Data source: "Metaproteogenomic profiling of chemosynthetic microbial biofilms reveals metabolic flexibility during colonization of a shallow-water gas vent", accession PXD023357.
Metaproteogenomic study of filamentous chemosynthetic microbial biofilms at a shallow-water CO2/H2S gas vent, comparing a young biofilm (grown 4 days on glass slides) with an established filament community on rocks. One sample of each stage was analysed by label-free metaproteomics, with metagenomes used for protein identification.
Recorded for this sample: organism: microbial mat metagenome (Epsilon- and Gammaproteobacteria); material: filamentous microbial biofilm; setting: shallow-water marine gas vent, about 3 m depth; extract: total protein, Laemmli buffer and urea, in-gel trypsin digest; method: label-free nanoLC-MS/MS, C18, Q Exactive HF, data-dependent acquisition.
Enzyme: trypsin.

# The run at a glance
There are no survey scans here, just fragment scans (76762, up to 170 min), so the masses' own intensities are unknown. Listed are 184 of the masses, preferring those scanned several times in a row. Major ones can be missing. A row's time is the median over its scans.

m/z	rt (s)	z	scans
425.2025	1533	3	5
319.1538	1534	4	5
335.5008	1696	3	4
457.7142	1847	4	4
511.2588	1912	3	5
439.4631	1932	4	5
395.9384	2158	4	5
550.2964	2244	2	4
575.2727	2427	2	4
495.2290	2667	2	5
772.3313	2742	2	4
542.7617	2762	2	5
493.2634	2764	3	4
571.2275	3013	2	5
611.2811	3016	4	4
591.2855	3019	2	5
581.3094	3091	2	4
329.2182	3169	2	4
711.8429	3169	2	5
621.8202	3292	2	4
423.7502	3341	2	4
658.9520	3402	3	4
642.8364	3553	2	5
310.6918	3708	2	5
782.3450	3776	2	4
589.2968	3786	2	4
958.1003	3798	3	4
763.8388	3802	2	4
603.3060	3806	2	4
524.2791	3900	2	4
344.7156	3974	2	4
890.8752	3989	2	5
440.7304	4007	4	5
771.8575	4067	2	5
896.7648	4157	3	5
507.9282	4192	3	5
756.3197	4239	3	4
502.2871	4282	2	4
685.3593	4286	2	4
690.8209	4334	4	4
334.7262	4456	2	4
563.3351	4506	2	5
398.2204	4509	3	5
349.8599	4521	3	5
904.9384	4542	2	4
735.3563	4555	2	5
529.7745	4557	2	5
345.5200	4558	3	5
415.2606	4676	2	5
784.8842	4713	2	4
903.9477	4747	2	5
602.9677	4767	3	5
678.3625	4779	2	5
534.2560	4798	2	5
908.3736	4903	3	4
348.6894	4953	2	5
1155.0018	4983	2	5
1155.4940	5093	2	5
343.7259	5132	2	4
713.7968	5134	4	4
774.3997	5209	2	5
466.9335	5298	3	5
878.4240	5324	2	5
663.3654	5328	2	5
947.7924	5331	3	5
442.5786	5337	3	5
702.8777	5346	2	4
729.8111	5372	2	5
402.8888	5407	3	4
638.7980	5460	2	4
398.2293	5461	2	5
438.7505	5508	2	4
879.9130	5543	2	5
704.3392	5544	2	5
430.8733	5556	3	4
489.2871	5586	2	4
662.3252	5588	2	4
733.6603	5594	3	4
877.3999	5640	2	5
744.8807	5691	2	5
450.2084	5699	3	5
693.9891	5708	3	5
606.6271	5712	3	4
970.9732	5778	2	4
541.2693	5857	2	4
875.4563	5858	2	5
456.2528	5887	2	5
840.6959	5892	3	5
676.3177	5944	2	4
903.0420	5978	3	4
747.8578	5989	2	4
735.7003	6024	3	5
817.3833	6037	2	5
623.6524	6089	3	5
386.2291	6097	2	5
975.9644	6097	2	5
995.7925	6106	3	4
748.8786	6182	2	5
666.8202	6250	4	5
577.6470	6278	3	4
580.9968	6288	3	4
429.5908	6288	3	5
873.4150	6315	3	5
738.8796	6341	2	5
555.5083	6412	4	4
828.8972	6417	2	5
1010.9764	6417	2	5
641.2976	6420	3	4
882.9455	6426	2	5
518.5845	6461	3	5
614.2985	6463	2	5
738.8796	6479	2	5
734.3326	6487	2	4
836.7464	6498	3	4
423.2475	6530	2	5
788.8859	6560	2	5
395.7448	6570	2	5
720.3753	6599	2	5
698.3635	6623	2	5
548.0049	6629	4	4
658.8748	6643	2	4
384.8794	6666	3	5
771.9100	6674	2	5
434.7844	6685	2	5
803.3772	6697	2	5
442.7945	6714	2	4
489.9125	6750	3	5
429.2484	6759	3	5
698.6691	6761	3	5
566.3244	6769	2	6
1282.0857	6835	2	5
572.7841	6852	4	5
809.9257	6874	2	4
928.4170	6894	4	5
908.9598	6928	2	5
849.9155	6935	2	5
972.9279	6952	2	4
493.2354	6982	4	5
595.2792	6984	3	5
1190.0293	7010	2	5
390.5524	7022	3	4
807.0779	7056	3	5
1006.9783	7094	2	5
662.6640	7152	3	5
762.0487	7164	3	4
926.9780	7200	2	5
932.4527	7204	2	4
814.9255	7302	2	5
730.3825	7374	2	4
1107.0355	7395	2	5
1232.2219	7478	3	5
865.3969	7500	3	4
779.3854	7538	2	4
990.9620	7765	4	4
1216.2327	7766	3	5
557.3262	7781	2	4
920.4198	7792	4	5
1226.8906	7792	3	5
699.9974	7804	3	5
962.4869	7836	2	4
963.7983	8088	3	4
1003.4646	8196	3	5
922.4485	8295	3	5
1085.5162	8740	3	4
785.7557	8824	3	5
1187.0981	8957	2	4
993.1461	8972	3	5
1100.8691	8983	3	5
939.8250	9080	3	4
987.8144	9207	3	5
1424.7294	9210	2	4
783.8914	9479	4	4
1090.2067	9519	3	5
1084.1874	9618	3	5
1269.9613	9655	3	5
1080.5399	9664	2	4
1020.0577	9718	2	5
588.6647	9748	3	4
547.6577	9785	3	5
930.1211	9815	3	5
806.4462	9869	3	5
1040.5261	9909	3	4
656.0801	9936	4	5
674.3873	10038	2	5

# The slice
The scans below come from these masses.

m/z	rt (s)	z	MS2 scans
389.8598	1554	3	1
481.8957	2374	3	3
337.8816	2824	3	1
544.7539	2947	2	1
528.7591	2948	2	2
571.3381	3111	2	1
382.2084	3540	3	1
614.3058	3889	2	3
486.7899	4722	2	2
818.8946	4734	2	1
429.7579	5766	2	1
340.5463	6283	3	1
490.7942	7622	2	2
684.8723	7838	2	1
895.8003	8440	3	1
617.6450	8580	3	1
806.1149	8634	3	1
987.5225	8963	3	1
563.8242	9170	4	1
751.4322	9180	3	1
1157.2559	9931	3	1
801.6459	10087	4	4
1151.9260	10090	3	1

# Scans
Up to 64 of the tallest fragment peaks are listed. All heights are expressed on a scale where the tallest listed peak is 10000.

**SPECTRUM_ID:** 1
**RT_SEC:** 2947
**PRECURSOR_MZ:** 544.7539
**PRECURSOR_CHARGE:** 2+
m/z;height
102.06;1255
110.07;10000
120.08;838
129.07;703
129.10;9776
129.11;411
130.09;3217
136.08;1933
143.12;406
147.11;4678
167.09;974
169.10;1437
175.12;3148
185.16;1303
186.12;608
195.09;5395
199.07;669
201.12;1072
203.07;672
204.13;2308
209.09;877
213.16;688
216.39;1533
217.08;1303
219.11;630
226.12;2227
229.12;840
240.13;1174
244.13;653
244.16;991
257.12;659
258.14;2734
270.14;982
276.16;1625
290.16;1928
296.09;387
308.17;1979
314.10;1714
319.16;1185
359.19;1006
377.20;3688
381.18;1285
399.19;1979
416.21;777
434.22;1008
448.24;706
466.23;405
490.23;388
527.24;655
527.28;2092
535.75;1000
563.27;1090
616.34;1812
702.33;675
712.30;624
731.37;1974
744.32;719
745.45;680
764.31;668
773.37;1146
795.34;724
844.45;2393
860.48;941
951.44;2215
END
Match: HGIW[Dioxidation]EGTEK 90%
Annotation: H immonium 110.07, y1-H2O 129.10, b2 195.09, y1 147.11, y3 377.20, y1-NH3 130.09, y2-H2O 258.14, y8 951.44, b3 308.17, b3-H2O 290.16, y2 276.16, E immonium 102.06, y5 563.27, y4 434.22, y3-H2O 359.19, precursor-H2O²⁺ 535.75, a2 167.09, y4-H2O 416.21, b7-H2O 795.34, y6-NH3 764.31, b6 712.30

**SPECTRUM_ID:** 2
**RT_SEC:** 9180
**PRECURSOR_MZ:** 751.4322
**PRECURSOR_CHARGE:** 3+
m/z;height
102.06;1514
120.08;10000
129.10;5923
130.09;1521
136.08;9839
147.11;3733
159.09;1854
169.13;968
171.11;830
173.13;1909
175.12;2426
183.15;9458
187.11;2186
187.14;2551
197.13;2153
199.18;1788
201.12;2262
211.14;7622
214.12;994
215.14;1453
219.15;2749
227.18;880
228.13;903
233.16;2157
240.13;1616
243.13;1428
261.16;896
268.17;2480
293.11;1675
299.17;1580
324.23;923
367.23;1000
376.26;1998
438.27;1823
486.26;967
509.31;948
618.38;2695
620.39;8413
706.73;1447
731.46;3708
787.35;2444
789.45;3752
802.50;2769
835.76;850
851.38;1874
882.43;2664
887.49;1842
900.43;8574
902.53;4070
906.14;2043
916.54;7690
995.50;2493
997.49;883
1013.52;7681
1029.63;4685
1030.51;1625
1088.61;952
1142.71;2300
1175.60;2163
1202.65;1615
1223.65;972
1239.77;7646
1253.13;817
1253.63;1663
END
Match: EGVEKDELIPLLNAILETKK 99%
Annotation: b8 900.43, y11²⁺ 620.39, y8 916.54, b9 1013.52, y11 1239.77, y1-H2O 129.10, y9 1029.63, y1 147.11, y6 731.46, y7 802.50, y5 618.38, b8-H2O 882.43, b9-H2O 995.50, b7 787.35, y10 1142.71, y3 376.26, internal PLLN 438.27, internal LNA 299.17, y1-NH3 130.09, a1 102.06, b11 1223.65, internal KDEL 486.26, internal PLLNA 509.31, internal LIP 324.23

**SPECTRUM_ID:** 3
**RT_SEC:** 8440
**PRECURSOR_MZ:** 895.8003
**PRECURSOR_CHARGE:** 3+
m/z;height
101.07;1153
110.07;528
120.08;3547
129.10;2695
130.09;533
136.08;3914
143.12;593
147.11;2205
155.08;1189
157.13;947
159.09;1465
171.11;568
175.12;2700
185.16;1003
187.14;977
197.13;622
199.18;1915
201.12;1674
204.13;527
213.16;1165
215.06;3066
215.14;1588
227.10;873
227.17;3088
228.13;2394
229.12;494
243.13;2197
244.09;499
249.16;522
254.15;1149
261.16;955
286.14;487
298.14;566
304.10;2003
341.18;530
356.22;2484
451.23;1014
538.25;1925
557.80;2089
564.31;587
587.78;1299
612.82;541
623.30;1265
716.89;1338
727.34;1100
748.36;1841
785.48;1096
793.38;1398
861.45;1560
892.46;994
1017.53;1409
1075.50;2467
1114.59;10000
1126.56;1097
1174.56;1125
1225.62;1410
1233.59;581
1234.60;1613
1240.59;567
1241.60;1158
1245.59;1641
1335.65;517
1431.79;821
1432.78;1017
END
Match: ILEIDTENM[Oxidation]VAVVQPGVINMDLQK 90%
Annotation: y10 1114.59, b2 227.17, y1-H2O 129.10, b3 356.22, b9 1075.50, y1 147.11, y10²⁺ 557.80, a2 199.18, y6 748.36, b11 1245.59, y7 861.45, y11-NH3 1225.62, y9 1017.53, Q immonium 101.07, internal PGV 254.15, b10 1174.56, y11-H2O²⁺ 612.82, y1-NH3 130.09

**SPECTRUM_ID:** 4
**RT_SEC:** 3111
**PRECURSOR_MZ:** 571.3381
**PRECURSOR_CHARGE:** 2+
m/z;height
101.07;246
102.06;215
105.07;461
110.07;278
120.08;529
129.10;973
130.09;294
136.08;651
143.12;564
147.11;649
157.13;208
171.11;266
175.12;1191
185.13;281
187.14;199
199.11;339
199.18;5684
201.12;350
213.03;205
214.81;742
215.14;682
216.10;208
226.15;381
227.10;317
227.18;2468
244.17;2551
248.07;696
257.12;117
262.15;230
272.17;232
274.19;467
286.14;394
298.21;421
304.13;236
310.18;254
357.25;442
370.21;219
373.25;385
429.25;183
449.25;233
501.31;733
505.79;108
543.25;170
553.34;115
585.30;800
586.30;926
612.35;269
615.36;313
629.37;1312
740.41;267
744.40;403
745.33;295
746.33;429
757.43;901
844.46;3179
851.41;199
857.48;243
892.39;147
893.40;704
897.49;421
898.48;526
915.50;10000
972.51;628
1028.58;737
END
Match: IIASQQQVVR 99%
Annotation: y8 915.50, a2 199.18, y7 844.46, b2 227.18, y5 629.37, y1 175.12, y6 757.43, y9 1028.58, y4 501.31, y8-NH3 898.48, y2 274.19, b3 298.21, y8-H2O 897.49, y3 373.25, internal IA 185.13, y5-NH3 612.35, y6-NH3 740.41, Q immonium 101.07, y8-H2O²⁺ 449.25, internal IA-CO 157.13, internal SQ 216.10, internal QQ 257.12, y9-H2O²⁺ 505.79

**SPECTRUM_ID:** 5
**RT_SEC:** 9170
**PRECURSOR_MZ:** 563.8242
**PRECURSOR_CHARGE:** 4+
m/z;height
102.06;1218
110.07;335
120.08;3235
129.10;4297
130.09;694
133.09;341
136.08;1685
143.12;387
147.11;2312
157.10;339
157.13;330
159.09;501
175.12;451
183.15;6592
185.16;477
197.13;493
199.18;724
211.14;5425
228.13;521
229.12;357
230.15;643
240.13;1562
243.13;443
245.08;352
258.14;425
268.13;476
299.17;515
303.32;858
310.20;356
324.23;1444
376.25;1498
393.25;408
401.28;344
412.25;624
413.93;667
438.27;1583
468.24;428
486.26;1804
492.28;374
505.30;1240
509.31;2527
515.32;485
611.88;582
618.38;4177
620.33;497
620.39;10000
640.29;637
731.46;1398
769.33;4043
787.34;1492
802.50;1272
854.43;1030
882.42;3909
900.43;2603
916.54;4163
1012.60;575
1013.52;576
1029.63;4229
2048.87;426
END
The same neutral mass as scan 2, at another charge and at about the same time. The peaks in common include that scan's y1, y3, y5, y6, y7, y8, y9 and y11²⁺.
Match: EGVEKDELIPLLNAILETKK 99%
Annotation: y11²⁺ 620.39, internal IP-CO 183.15, internal IP 211.14, y1-H2O 129.10, y9 1029.63, y5 618.38, y8 916.54, b7-H2O 769.33, b8-H2O 882.42, b8 900.43, internal PLLNA 509.31, y1 147.11, internal KDEL 486.26, internal PLLN 438.27, y3 376.25, b7 787.34, internal LIP 324.23, y6 731.46, y7 802.50, y4 505.30, a1 102.06, y1-NH3 130.09, y11³⁺ 413.93, internal TK 230.15, b6-H2O 640.29, internal LLNA 412.25, y11-NH3²⁺ 611.88, b9 1013.52, y9-NH3 1012.60, internal LN 228.13, internal LNA 299.17, y9²⁺ 515.32, b3-H2O 268.13, internal EL 243.13, a3 258.14, internal VE 229.12, internal DE 245.08, internal GV 157.10

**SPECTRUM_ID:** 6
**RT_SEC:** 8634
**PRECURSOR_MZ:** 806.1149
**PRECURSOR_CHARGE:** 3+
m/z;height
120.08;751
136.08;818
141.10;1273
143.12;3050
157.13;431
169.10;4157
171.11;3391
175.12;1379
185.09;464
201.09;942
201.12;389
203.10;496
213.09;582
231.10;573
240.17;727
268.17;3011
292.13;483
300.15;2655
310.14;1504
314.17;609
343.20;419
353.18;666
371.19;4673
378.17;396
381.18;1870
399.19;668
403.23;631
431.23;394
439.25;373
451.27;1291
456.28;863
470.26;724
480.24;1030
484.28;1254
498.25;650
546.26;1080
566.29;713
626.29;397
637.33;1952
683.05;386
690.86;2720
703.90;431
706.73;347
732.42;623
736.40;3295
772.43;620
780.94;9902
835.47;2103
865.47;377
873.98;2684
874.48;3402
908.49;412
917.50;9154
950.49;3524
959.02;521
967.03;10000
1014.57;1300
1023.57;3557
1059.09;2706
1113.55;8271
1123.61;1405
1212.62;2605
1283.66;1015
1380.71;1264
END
Match: GLEAIVSWPGHRVPC[Carbamidomethyl]VLGVLTR 99%
Annotation: y17²⁺ 967.03, y14²⁺ 780.94, y16²⁺ 917.50, b4 371.19, y18²⁺ 1023.57, y15²⁺ M+1 874.48, b2 171.11, a2 143.12, y19²⁺ 1059.09, y15²⁺ 873.98, b3 300.15, y20²⁺ 1123.61, y1 175.12, y9 1014.57, b5 484.28, internal EA 201.09, a5 456.28, b4-H2O 353.18, y13²⁺ 732.42, y14-NH3²⁺ 772.43, internal LEA 314.17, y12²⁺ 703.90, a4 343.20, y16-H2O²⁺ 908.49, y15-NH3²⁺ 865.47

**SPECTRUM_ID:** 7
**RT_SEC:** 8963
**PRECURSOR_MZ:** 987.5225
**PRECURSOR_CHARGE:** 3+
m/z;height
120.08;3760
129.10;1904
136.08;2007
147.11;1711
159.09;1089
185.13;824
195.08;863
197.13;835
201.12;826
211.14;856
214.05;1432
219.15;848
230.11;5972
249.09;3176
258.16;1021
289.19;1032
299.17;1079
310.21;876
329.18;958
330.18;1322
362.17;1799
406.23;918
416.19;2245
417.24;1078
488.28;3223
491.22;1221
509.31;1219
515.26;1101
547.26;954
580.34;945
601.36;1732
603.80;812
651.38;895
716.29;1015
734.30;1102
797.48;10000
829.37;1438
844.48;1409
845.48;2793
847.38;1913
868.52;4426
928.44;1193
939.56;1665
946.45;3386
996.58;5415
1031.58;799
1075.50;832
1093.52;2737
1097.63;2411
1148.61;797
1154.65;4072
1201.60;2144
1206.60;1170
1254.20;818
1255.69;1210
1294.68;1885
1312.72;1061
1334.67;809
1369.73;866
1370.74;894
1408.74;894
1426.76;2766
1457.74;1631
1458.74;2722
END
Match: TM[Oxidation]LEGADLVFISAGLGGGTGTGAAPVIAQAAK 99%
Annotation: y8 797.48, internal TGA 230.11, y11 996.58, y9 868.52, y13 1154.65, F immonium 120.08, b9 946.45, y5 488.28, b2 249.09, y17 1426.76, b10 1093.52, y12 1097.63, b8 847.38, y1-H2O 129.10, b3 362.17, y6 601.36, y1 147.11, y10 939.56, b8-H2O 829.37, b4 491.22, internal PVIAQ 509.31, y14 1255.69, b9-H2O 928.44, b11 1206.60, b7 734.30, internal AGLG 299.17, y4 417.24, y15 1312.72, y3 289.19, b7-H2O 716.29, internal ISAG 329.18, internal PVIAQA 580.34, y16 M+1 1370.74, y17-H2O 1408.74, internal PVI 310.21, y16 1369.73, internal PV 197.13, b10-H2O 1075.50, y2-NH3 201.12, internal IA 185.13

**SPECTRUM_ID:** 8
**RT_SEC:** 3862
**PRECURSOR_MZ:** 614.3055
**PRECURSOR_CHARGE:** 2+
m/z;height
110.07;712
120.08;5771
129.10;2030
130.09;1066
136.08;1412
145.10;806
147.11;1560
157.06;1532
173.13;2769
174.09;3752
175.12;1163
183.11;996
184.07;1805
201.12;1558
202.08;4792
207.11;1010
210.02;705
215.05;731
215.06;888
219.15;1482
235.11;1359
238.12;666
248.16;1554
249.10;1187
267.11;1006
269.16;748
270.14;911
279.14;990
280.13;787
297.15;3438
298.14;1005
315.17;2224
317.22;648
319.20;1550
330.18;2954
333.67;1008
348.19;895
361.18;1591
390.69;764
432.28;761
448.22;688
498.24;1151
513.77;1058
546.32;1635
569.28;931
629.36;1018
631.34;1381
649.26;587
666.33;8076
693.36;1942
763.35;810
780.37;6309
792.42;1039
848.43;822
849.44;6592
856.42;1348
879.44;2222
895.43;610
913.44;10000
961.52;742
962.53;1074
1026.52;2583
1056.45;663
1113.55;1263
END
Match: NSIGYM[Oxidation]NLATK 99%
Annotation: y8 913.44, y8-CH4SO 849.44, b2 202.08, a2 174.09, b3-H2O 297.15, y9 1026.52, b3 315.17, y1-H2O 129.10, y6 693.36, b2-H2O 184.07, y5 546.32, y1 147.11, y2 248.16, y3 319.20, Y immonium 136.08, y7 856.42, y9-CH4SO 962.53, y1-NH3 130.09, y9²⁺ 513.77, y6-CH4SO 629.36, b3-NH3 298.14, y4 432.28, y8-H2O²⁺ 448.22, y8-H2O 895.43

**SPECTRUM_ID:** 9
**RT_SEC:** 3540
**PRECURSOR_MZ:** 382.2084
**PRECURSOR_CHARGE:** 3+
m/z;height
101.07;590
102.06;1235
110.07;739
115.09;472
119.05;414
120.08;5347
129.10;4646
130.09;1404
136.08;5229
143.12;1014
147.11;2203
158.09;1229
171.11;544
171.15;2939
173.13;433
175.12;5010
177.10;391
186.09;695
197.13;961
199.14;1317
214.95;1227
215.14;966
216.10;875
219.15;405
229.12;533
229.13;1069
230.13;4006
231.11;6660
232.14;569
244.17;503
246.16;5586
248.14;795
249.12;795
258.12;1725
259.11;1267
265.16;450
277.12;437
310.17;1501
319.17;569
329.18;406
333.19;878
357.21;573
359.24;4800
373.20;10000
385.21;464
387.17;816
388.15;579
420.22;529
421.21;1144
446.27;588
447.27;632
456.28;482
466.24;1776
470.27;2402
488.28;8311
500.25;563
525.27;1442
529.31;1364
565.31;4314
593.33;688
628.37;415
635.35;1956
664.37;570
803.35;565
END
Match: VKLDYSQYK isolated at M+1 90%
Annotation: Y immonium 136.08, y1-H2O 129.10, y1 147.11, y2 310.17, y4 525.27, y1-NH3 130.09, y3-NH3 421.21, Q immonium 101.07, y6 803.35, y3-H2O 420.22, b4 456.28

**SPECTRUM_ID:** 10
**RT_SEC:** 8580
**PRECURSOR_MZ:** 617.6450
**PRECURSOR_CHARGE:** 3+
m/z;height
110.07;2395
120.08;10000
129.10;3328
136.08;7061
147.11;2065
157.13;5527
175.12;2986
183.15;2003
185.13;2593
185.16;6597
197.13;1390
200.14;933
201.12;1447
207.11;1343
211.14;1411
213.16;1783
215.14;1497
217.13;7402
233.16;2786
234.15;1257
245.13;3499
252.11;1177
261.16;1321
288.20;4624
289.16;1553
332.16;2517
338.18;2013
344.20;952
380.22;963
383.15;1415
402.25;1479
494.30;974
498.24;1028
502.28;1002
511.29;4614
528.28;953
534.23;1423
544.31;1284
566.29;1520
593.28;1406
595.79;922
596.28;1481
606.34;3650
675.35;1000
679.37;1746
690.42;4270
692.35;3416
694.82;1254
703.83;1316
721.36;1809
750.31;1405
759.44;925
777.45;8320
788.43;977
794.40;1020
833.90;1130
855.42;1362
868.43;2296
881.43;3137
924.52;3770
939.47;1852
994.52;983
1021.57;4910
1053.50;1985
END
Match: HNMPIVYISDLVEYR isolated at M+2 90%
Annotation: Y immonium 136.08, b6 692.35, y7 881.43, y1 175.12, H immonium 110.07, y2 338.18, y5 679.37, y4 566.29, b3 383.15, b5 593.28, b7 855.42, b2 252.11, y6 794.40, y8 994.52

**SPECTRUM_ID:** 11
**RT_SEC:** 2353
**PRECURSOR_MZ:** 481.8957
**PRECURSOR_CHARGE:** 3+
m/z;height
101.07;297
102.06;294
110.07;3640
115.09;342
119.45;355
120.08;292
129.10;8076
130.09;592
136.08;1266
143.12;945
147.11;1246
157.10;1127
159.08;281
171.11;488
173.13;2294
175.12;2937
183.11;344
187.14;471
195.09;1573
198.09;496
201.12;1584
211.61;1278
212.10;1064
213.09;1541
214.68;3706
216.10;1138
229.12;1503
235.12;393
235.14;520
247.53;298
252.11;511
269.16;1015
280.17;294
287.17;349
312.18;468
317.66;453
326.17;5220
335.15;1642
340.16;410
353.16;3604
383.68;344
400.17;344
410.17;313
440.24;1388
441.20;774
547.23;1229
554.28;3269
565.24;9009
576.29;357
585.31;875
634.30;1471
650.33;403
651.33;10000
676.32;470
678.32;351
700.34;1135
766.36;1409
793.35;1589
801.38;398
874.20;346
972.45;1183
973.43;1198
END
Match: HGGTPDIDPNQHR 99%
Annotation: y5 651.33, b6 565.24, y5²⁺ 326.17, H immonium 110.07, b4 353.16, y4 554.28, y1 175.12, b4-H2O 335.15, b8 793.35, internal DI-CO 201.12, b2 195.09, internal PD 213.09, internal DI 229.12, y5-NH3 634.30, y6 766.36, y3 440.24, b6-H2O 547.23, internal GGT 216.10, internal PN 212.10, internal PDID 441.20, b3 252.11, internal GGT-H2O 198.09, y2 312.18, y5-NH3²⁺ 317.66, internal PNQ 340.16, a7 650.33, b7 678.32, y6²⁺ 383.68, Q immonium 101.07, internal GT 159.08

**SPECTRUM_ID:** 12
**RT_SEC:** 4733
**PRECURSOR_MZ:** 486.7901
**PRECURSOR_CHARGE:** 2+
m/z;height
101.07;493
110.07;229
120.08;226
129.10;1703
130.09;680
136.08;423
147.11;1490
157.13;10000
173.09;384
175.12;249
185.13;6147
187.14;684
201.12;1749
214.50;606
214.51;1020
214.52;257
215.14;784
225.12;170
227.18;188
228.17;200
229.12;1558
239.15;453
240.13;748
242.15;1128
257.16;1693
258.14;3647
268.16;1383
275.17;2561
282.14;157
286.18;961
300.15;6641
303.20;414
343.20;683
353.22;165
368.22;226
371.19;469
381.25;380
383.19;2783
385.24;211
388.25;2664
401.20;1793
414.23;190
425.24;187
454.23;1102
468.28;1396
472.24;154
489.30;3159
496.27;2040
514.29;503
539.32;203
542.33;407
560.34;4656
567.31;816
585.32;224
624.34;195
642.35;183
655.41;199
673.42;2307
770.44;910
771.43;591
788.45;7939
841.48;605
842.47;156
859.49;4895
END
Match: LADLATLQK 99%
Annotation: a2 157.13, y7 788.45, b3 300.15, b2 185.13, y8 859.49, y5 560.34, y2-NH3 258.14, y4 489.30, y3 388.25, y2 275.17, y6 673.42, internal DLAT 401.20, internal DL-CO 201.12, y1-H2O 129.10, y2-H2O 257.16, internal DL 229.12, y1 147.11, internal LAT-H2O 268.16, internal LQ 242.15, internal LAT 286.18, y7-H2O 770.44, b6-H2O 567.31, internal TL 215.14, internal TL-CO 187.14, internal TLQ 343.20, y1-NH3 130.09, y8-H2O 841.48, y7-NH3 771.43, Q immonium 101.07, internal ADLA 371.19, y5-H2O 542.33, internal AT 173.09, b6 585.32, y6-H2O 655.41, internal ATLQ 414.23, b3-H2O 282.14, y8-NH3 842.47

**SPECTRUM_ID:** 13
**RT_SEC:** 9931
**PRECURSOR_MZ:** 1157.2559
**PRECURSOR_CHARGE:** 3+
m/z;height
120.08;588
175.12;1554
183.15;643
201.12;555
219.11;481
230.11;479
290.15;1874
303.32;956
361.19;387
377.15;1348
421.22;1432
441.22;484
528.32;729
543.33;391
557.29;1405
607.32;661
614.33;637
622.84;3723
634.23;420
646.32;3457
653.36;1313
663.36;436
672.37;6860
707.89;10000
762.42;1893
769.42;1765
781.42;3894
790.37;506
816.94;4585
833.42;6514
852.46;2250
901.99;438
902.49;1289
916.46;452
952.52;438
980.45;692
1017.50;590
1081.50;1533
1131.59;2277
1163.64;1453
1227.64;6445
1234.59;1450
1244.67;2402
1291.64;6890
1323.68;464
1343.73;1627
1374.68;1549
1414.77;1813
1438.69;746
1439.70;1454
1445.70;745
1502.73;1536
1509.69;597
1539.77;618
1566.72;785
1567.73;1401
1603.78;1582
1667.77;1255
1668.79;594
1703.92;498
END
Match: PFIGISFPAGSGLVAFAAVTGAM[Oxidation]PLTMPESVM[Dioxidation]VR 15%; alternatively FPIGISFPAGSGLVAFAAVTGAM[Oxidation]PLTM[Dioxidation]PESVMVR 15%; alternatively FPIGISFPAGSGLVAFAAVTGAM[Oxidation]PLTMPESVM[Dioxidation]VR 10%
Annotation, taking the likeliest candidate: y11 1291.64, y11²⁺ 646.32, b13 1244.67, b12 1131.59, b7 762.42, internal AFA 290.15, b15 1414.77, b14 1343.73, y15-CH4SO 1603.78, y1 175.12, y12-CH4SO 1374.68, y14-CH4SO 1502.73, y9 1081.50, y14 M+1 1567.73, internal TGAM[Oxidation] 377.15, y15 1667.77, y14 1566.72, y13-CH4SO 1445.70, b5 528.32, y8 980.45, F immonium 120.08, b18 1703.92, y3²⁺ 219.11, internal TGA 230.11, internal AFAA 361.19

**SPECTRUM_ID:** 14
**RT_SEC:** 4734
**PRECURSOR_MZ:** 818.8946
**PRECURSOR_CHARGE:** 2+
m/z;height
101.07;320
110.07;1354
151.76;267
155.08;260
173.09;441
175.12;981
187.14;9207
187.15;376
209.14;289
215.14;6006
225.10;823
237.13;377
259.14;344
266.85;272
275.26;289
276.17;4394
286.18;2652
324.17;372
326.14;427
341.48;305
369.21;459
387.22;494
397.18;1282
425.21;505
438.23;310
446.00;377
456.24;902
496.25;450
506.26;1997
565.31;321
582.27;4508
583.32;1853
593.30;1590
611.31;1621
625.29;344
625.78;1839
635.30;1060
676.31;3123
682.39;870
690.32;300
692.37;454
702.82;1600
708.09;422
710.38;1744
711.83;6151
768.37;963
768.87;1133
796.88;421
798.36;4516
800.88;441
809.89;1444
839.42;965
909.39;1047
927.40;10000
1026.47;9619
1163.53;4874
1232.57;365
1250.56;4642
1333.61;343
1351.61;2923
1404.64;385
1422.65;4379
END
Match: TIATSHVEYETETR 99%
Annotation: y7 927.40, y8 1026.47, a2 187.14, y12²⁺ 711.83, b2 215.14, y9 1163.53, y10 1250.56, y6 798.36, y9²⁺ 582.27, y2 276.17, y12 1422.65, y11²⁺ 676.31, y11 1351.61, b3 286.18, y4 506.26, a6 583.32, y10²⁺ 625.78, b7 710.38, b6 611.31, y12-H2O²⁺ 702.82, b6-H2O 593.30, precursor-H2O²⁺ 809.89, H immonium 110.07, internal ATSH 397.18, y13²⁺ M+1 768.87, y5 635.30, y7-H2O 909.39, y1 175.12, b8 839.42, y13²⁺ 768.37, b5-H2O 456.24, a7 682.39, internal SH 225.10, internal TSHV 425.21, b4 387.22, b4-H2O 369.21, b7-H2O 692.37, internal AT 173.09, internal TSH 326.14, y12-H2O 1404.64, internal HV 237.13, internal SHV 324.17, y2-NH3 259.14, internal HV-CO 209.14, internal AT-H2O 155.08

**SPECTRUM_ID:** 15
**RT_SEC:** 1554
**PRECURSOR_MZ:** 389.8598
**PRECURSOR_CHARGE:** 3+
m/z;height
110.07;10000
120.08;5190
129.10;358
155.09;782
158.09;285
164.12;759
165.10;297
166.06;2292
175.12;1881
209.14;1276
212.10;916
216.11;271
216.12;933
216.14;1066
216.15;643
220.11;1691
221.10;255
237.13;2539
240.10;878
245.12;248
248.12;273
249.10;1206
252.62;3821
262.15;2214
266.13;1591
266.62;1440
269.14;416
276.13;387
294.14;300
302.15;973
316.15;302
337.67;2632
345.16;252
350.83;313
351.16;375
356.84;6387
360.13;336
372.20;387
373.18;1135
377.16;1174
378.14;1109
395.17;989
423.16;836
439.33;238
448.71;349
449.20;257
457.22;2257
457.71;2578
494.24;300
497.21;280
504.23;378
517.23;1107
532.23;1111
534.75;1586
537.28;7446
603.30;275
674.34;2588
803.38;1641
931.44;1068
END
Match: VHQEHFQSR 99%
Annotation: H immonium 110.07, y4 537.28, y8³⁺ 356.84, F immonium 120.08, y5²⁺ 337.67, y5 674.34, y7-NH3²⁺ 457.71, b2 237.13, y7-H2O²⁺ 457.22, y2 262.15, y1 175.12, y6 803.38, internal HQ 266.13, y8²⁺ 534.75, a2 209.14, internal HQE-H2O 377.16, y3-NH3 373.18, internal HQEH 532.23, y7 931.44, internal HQE 395.17, y4²⁺ 269.14, internal FQ 276.13, y3-H2O 372.20, b5²⁺ 316.15, b4 494.24, y1-NH3 158.09, y2-NH3 245.12

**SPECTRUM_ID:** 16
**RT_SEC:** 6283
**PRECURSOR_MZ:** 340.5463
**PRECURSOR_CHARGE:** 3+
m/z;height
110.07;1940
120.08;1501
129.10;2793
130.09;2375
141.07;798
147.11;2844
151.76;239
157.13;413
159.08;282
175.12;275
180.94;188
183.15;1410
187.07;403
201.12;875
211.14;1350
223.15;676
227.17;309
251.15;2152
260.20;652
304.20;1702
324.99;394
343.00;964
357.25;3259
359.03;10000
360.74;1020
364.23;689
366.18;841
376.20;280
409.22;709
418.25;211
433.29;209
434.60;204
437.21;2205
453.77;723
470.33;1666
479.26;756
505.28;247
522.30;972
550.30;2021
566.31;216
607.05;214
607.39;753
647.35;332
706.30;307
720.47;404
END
Match: IADLHLPLK 50%; alternatively IADLHLPIK 50%
I/L variants: identical fragment masses.
Annotation, taking the likeliest candidate: y3 357.25, y1 147.11, y1-H2O 129.10, y1-NH3 130.09, internal ADLH 437.21, b5 550.30, H immonium 110.07, y5²⁺ 304.20, y4 470.33, y6²⁺ 360.74, a5 522.30, internal DLH 366.18, internal DLHL 479.26, y5 607.39, y8²⁺ 453.77, internal LHL 364.23, y2 260.20, a2 157.13, y6 720.47, y7²⁺ 418.25

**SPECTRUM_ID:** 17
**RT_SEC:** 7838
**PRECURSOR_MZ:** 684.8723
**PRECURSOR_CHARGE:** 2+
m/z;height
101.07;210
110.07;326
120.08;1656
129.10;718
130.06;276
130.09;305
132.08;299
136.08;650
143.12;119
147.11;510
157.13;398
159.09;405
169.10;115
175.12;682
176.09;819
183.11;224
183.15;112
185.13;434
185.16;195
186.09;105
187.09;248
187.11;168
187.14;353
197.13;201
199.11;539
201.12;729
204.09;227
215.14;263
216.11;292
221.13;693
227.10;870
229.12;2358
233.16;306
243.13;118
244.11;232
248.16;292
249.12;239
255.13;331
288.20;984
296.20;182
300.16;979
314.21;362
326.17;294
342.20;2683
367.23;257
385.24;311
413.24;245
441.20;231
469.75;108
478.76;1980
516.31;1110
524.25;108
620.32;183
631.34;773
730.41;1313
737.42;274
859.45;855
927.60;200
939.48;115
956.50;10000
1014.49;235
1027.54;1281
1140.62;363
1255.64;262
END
Match: LDLAPEVDVEIR 99%
Annotation: y8 956.50, b3 342.20, b2 229.12, y8²⁺ 478.76, y6 730.41, y9 1027.54, y4 516.31, y2 288.20, internal DLA 300.16, internal PE 227.10, y7 859.45, y5 631.34, a2 201.12, y1 175.12, internal PE-CO 199.11, internal LA 185.13, internal LA-CO 157.13, y10 1140.62, a3 314.21, a4 385.24, internal PEV 326.17, internal EI-CO 215.14, y11 1255.64, b4 413.24, internal PEVD 441.20, internal EI 243.13, y8-NH3 939.48, internal AP 169.10, y8-H2O²⁺ 469.75

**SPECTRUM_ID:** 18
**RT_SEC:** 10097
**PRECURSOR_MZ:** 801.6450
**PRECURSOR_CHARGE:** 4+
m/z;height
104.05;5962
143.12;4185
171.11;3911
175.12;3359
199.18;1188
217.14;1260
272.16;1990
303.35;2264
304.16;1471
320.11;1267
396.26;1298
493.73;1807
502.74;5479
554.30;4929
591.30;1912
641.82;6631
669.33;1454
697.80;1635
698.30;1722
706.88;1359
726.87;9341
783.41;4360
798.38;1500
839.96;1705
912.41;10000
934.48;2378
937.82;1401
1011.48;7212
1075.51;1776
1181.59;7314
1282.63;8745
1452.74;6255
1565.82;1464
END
Match: unidentified

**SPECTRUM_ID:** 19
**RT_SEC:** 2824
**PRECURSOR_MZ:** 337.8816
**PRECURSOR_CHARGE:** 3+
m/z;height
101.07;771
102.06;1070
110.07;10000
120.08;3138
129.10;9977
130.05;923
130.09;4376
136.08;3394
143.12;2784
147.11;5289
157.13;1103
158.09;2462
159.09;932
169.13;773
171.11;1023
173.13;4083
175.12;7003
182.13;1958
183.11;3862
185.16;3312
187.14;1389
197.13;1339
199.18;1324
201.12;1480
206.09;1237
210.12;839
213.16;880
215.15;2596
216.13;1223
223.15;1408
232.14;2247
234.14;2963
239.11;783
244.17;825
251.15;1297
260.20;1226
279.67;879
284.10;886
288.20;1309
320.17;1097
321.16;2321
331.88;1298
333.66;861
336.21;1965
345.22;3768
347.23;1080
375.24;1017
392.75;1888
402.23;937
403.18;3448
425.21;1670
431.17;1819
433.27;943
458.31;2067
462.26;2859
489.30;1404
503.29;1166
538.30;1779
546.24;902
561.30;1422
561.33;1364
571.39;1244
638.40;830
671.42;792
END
Match: QVLIRPASK 99%
Annotation: y1-H2O 129.10, y1 147.11, y1-NH3 130.09, b6-H2O²⁺ 345.22, y2 234.14, y6²⁺ 336.21, y7²⁺ 392.75, precursor-H2O³⁺ 331.88, y2-H2O 216.13, b8²⁺ 433.27, y4 402.23, y5²⁺ 279.67, b2-H2O 210.12, y6 671.42, a1 101.07

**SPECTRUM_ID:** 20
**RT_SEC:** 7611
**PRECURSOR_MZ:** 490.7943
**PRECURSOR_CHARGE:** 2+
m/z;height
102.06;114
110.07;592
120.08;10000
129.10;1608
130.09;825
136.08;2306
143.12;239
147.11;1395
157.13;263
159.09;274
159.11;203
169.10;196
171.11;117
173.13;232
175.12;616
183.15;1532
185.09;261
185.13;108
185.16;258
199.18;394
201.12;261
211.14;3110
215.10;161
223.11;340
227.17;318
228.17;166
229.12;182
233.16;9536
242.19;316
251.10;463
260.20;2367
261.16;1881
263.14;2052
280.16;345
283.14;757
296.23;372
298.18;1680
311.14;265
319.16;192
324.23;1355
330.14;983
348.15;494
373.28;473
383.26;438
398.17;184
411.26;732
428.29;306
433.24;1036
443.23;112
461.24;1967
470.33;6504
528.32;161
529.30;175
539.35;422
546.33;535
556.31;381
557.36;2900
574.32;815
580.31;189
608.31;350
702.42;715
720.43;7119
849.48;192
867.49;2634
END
Match: LFYSPLIK 99%
Annotation: F immonium 120.08, a2 233.16, y6 720.43, y4 470.33, internal PL 211.14, y5 557.36, y7 867.49, y2 260.20, Y immonium 136.08, internal YSPL 461.24, b2 261.16, internal SPL 298.18, y1-H2O 129.10, internal PL-CO 183.15, y1 147.11, internal PLI 324.23, internal YSP-H2O 330.14, y1-NH3 130.09, internal FY-CO 283.14, internal SPLI 411.26, y6-H2O 702.42, internal YSP 348.15, y3 373.28, internal YS 251.10, y5-H2O 539.35, internal LI-CO 199.18, b5 608.31, internal SPL-H2O 280.16, internal YS-CO 223.11, internal LI 227.17, y2-H2O 242.19, internal FY 311.14, internal SP 185.09, y7-H2O 849.48, a5 580.31, internal FYS 398.17

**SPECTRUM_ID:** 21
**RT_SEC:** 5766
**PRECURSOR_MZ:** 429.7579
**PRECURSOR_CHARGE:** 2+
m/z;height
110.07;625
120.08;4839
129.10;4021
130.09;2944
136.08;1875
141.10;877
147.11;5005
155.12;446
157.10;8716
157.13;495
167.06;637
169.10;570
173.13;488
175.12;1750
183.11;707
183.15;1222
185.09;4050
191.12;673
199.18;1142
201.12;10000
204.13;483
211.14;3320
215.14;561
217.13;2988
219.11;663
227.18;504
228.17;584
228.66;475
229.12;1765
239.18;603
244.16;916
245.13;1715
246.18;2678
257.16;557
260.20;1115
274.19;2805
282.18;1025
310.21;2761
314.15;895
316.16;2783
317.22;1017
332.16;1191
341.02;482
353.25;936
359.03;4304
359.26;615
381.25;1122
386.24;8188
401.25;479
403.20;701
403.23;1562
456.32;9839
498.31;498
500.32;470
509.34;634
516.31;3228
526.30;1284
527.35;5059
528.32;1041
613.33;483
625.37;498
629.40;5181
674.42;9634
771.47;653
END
Match: SPFAPIVK 99%
Annotation: y4 456.32, y6 674.42, a2 157.10, y7²⁺ 386.24, y5 527.35, y1 147.11, F immonium 120.08, b2 185.09, y1-H2O 129.10, internal PI 211.14, internal PF-CO 217.13, y1-NH3 130.09, internal PFA 316.16, internal PIV 310.21, y2 246.18, internal PF 245.13, internal PFAPI 526.30, internal PI-CO 183.15, b3 332.16, internal APIV 381.25, internal API 282.18, b3-H2O 314.15, internal AP-CO 141.10, b4 403.20, internal FA-CO 191.12, internal FA 219.11, y7 771.47, y3 359.26, y2-H2O 228.17, internal AP 169.10, internal PFAPIV 625.37, b6 613.33, y4²⁺ 228.66

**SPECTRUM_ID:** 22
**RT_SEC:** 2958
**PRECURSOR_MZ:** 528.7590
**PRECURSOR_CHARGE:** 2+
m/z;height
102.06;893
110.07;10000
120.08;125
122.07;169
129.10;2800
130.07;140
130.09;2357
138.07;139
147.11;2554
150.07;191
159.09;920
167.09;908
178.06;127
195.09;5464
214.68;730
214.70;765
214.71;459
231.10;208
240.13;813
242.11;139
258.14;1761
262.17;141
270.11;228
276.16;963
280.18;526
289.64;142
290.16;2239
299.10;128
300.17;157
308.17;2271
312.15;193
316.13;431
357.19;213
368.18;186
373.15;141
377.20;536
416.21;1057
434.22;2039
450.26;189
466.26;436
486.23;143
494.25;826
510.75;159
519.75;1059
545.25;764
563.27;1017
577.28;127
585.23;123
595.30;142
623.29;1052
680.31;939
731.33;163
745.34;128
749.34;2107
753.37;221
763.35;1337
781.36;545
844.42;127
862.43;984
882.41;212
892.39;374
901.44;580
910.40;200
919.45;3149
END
Compared with scan 1, the neutral mass is about 31.99 Da lighter. Recurring here: that scan's b2, b3, y1, y2, y3, y4 and y5. Shifted by that mass: scan 1's b6 to 680.31, y8 to 919.45.
Match: HGIWEGTEK 99%
Annotation: H immonium 110.07, b2 195.09, y8 919.45, y1-H2O 129.10, y1 147.11, y1-NH3 130.09, b3 308.17, b3-H2O 290.16, y6 749.34, y4 434.22, y2-H2O 258.14, b7-H2O 763.35, precursor-H2O²⁺ 519.75, y4-H2O 416.21, b5 623.29, y5 563.27, y7 862.43, y2 276.16, b6 680.31, W immonium 159.09, a2 167.09, E immonium 102.06, b4 494.25, y5-H2O 545.25, y8-H2O 901.44, b7 781.36, y3 377.20, a3 280.18, a4 466.26, internal WE 316.13, b8-H2O 892.39, a7 753.37, internal GIW 357.19, a8 882.41, internal TE 231.10, b8 910.40, b5²⁺ 312.15, y6-H2O 731.33, internal IW 300.17, internal GIWE 486.23, a5 595.30, internal WEG 373.15, y7-H2O 844.42

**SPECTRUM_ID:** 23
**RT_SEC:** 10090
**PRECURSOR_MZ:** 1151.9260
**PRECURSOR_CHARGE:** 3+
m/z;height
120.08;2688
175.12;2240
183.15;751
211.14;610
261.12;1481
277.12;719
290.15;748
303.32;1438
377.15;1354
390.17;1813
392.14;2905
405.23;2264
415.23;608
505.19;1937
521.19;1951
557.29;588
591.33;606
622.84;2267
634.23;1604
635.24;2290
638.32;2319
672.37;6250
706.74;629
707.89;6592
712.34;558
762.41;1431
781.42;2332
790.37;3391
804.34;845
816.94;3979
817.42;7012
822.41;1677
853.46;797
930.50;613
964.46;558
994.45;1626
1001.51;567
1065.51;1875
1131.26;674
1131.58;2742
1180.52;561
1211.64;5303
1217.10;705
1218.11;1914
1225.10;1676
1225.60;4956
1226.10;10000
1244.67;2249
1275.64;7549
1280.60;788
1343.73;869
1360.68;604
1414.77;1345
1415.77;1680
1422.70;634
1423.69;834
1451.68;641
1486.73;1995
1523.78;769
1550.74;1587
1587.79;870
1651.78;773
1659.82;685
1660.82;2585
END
Match: FPIGISFPAGSGLVAFAAVTGAM[Oxidation]PLTM[Oxidation]PESVMVR 98%
Annotation: y24-NH3²⁺ M+1 1226.10, y11 1275.64, y7 817.42, y11-CH4SO 1211.64, y24-NH3²⁺ 1225.60, b12 1131.58, F immonium 120.08, y11²⁺ 638.32, y3 405.23, b13 1244.67, y1 175.12, y14-CH4SO 1486.73, y9 1065.51, b15 M+1 1415.77, y24-H2O²⁺ 1225.10, y14 1550.74, b7 762.41, internal TGAM[Oxidation] 377.15, b15 1414.77, y15-CH4SO 1587.79, b14 1343.73, y15 1651.78, internal AFA 290.15, b9 930.50, b4 415.23, y5 591.33, y9-CH4SO 1001.51, y8 964.46

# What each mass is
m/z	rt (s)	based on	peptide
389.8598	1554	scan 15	VHQEHFQSR
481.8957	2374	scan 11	HGGTPDIDPNQHR
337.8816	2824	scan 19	QVLIRPASK
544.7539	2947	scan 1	HGIW[Dioxidation]EGTEK
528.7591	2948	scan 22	HGIWEGTEK
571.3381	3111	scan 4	IIASQQQVVR
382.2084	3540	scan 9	VKLDYSQYK isolated at M+1
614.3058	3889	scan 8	NSIGYM[Oxidation]NLATK
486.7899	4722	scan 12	LADLATLQK
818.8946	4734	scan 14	TIATSHVEYETETR
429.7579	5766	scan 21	SPFAPIVK
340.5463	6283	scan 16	IADLHLPLK (I or L uncertain)
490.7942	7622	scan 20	LFYSPLIK
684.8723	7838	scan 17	LDLAPEVDVEIR
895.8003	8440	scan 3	ILEIDTENM[Oxidation]VAVVQPGVINMDLQK
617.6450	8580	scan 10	HNMPIVYISDLVEYR isolated at M+2
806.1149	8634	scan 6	GLEAIVSWPGHRVPC[Carbamidomethyl]VLGVLTR
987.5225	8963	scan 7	TM[Oxidation]LEGADLVFISAGLGGGTGTGAAPVIAQAAK
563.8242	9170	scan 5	EGVEKDELIPLLNAILETKK
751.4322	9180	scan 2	EGVEKDELIPLLNAILETKK
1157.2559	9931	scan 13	PFIGISFPAGSGLVAFAAVTGAM[Oxidation]PLTMPESVM[Dioxidation]VR (only a guess)
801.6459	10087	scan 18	unassigned
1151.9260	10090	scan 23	FPIGISFPAGSGLVAFAAVTGAM[Oxidation]PLTM[Oxidation]PESVMVR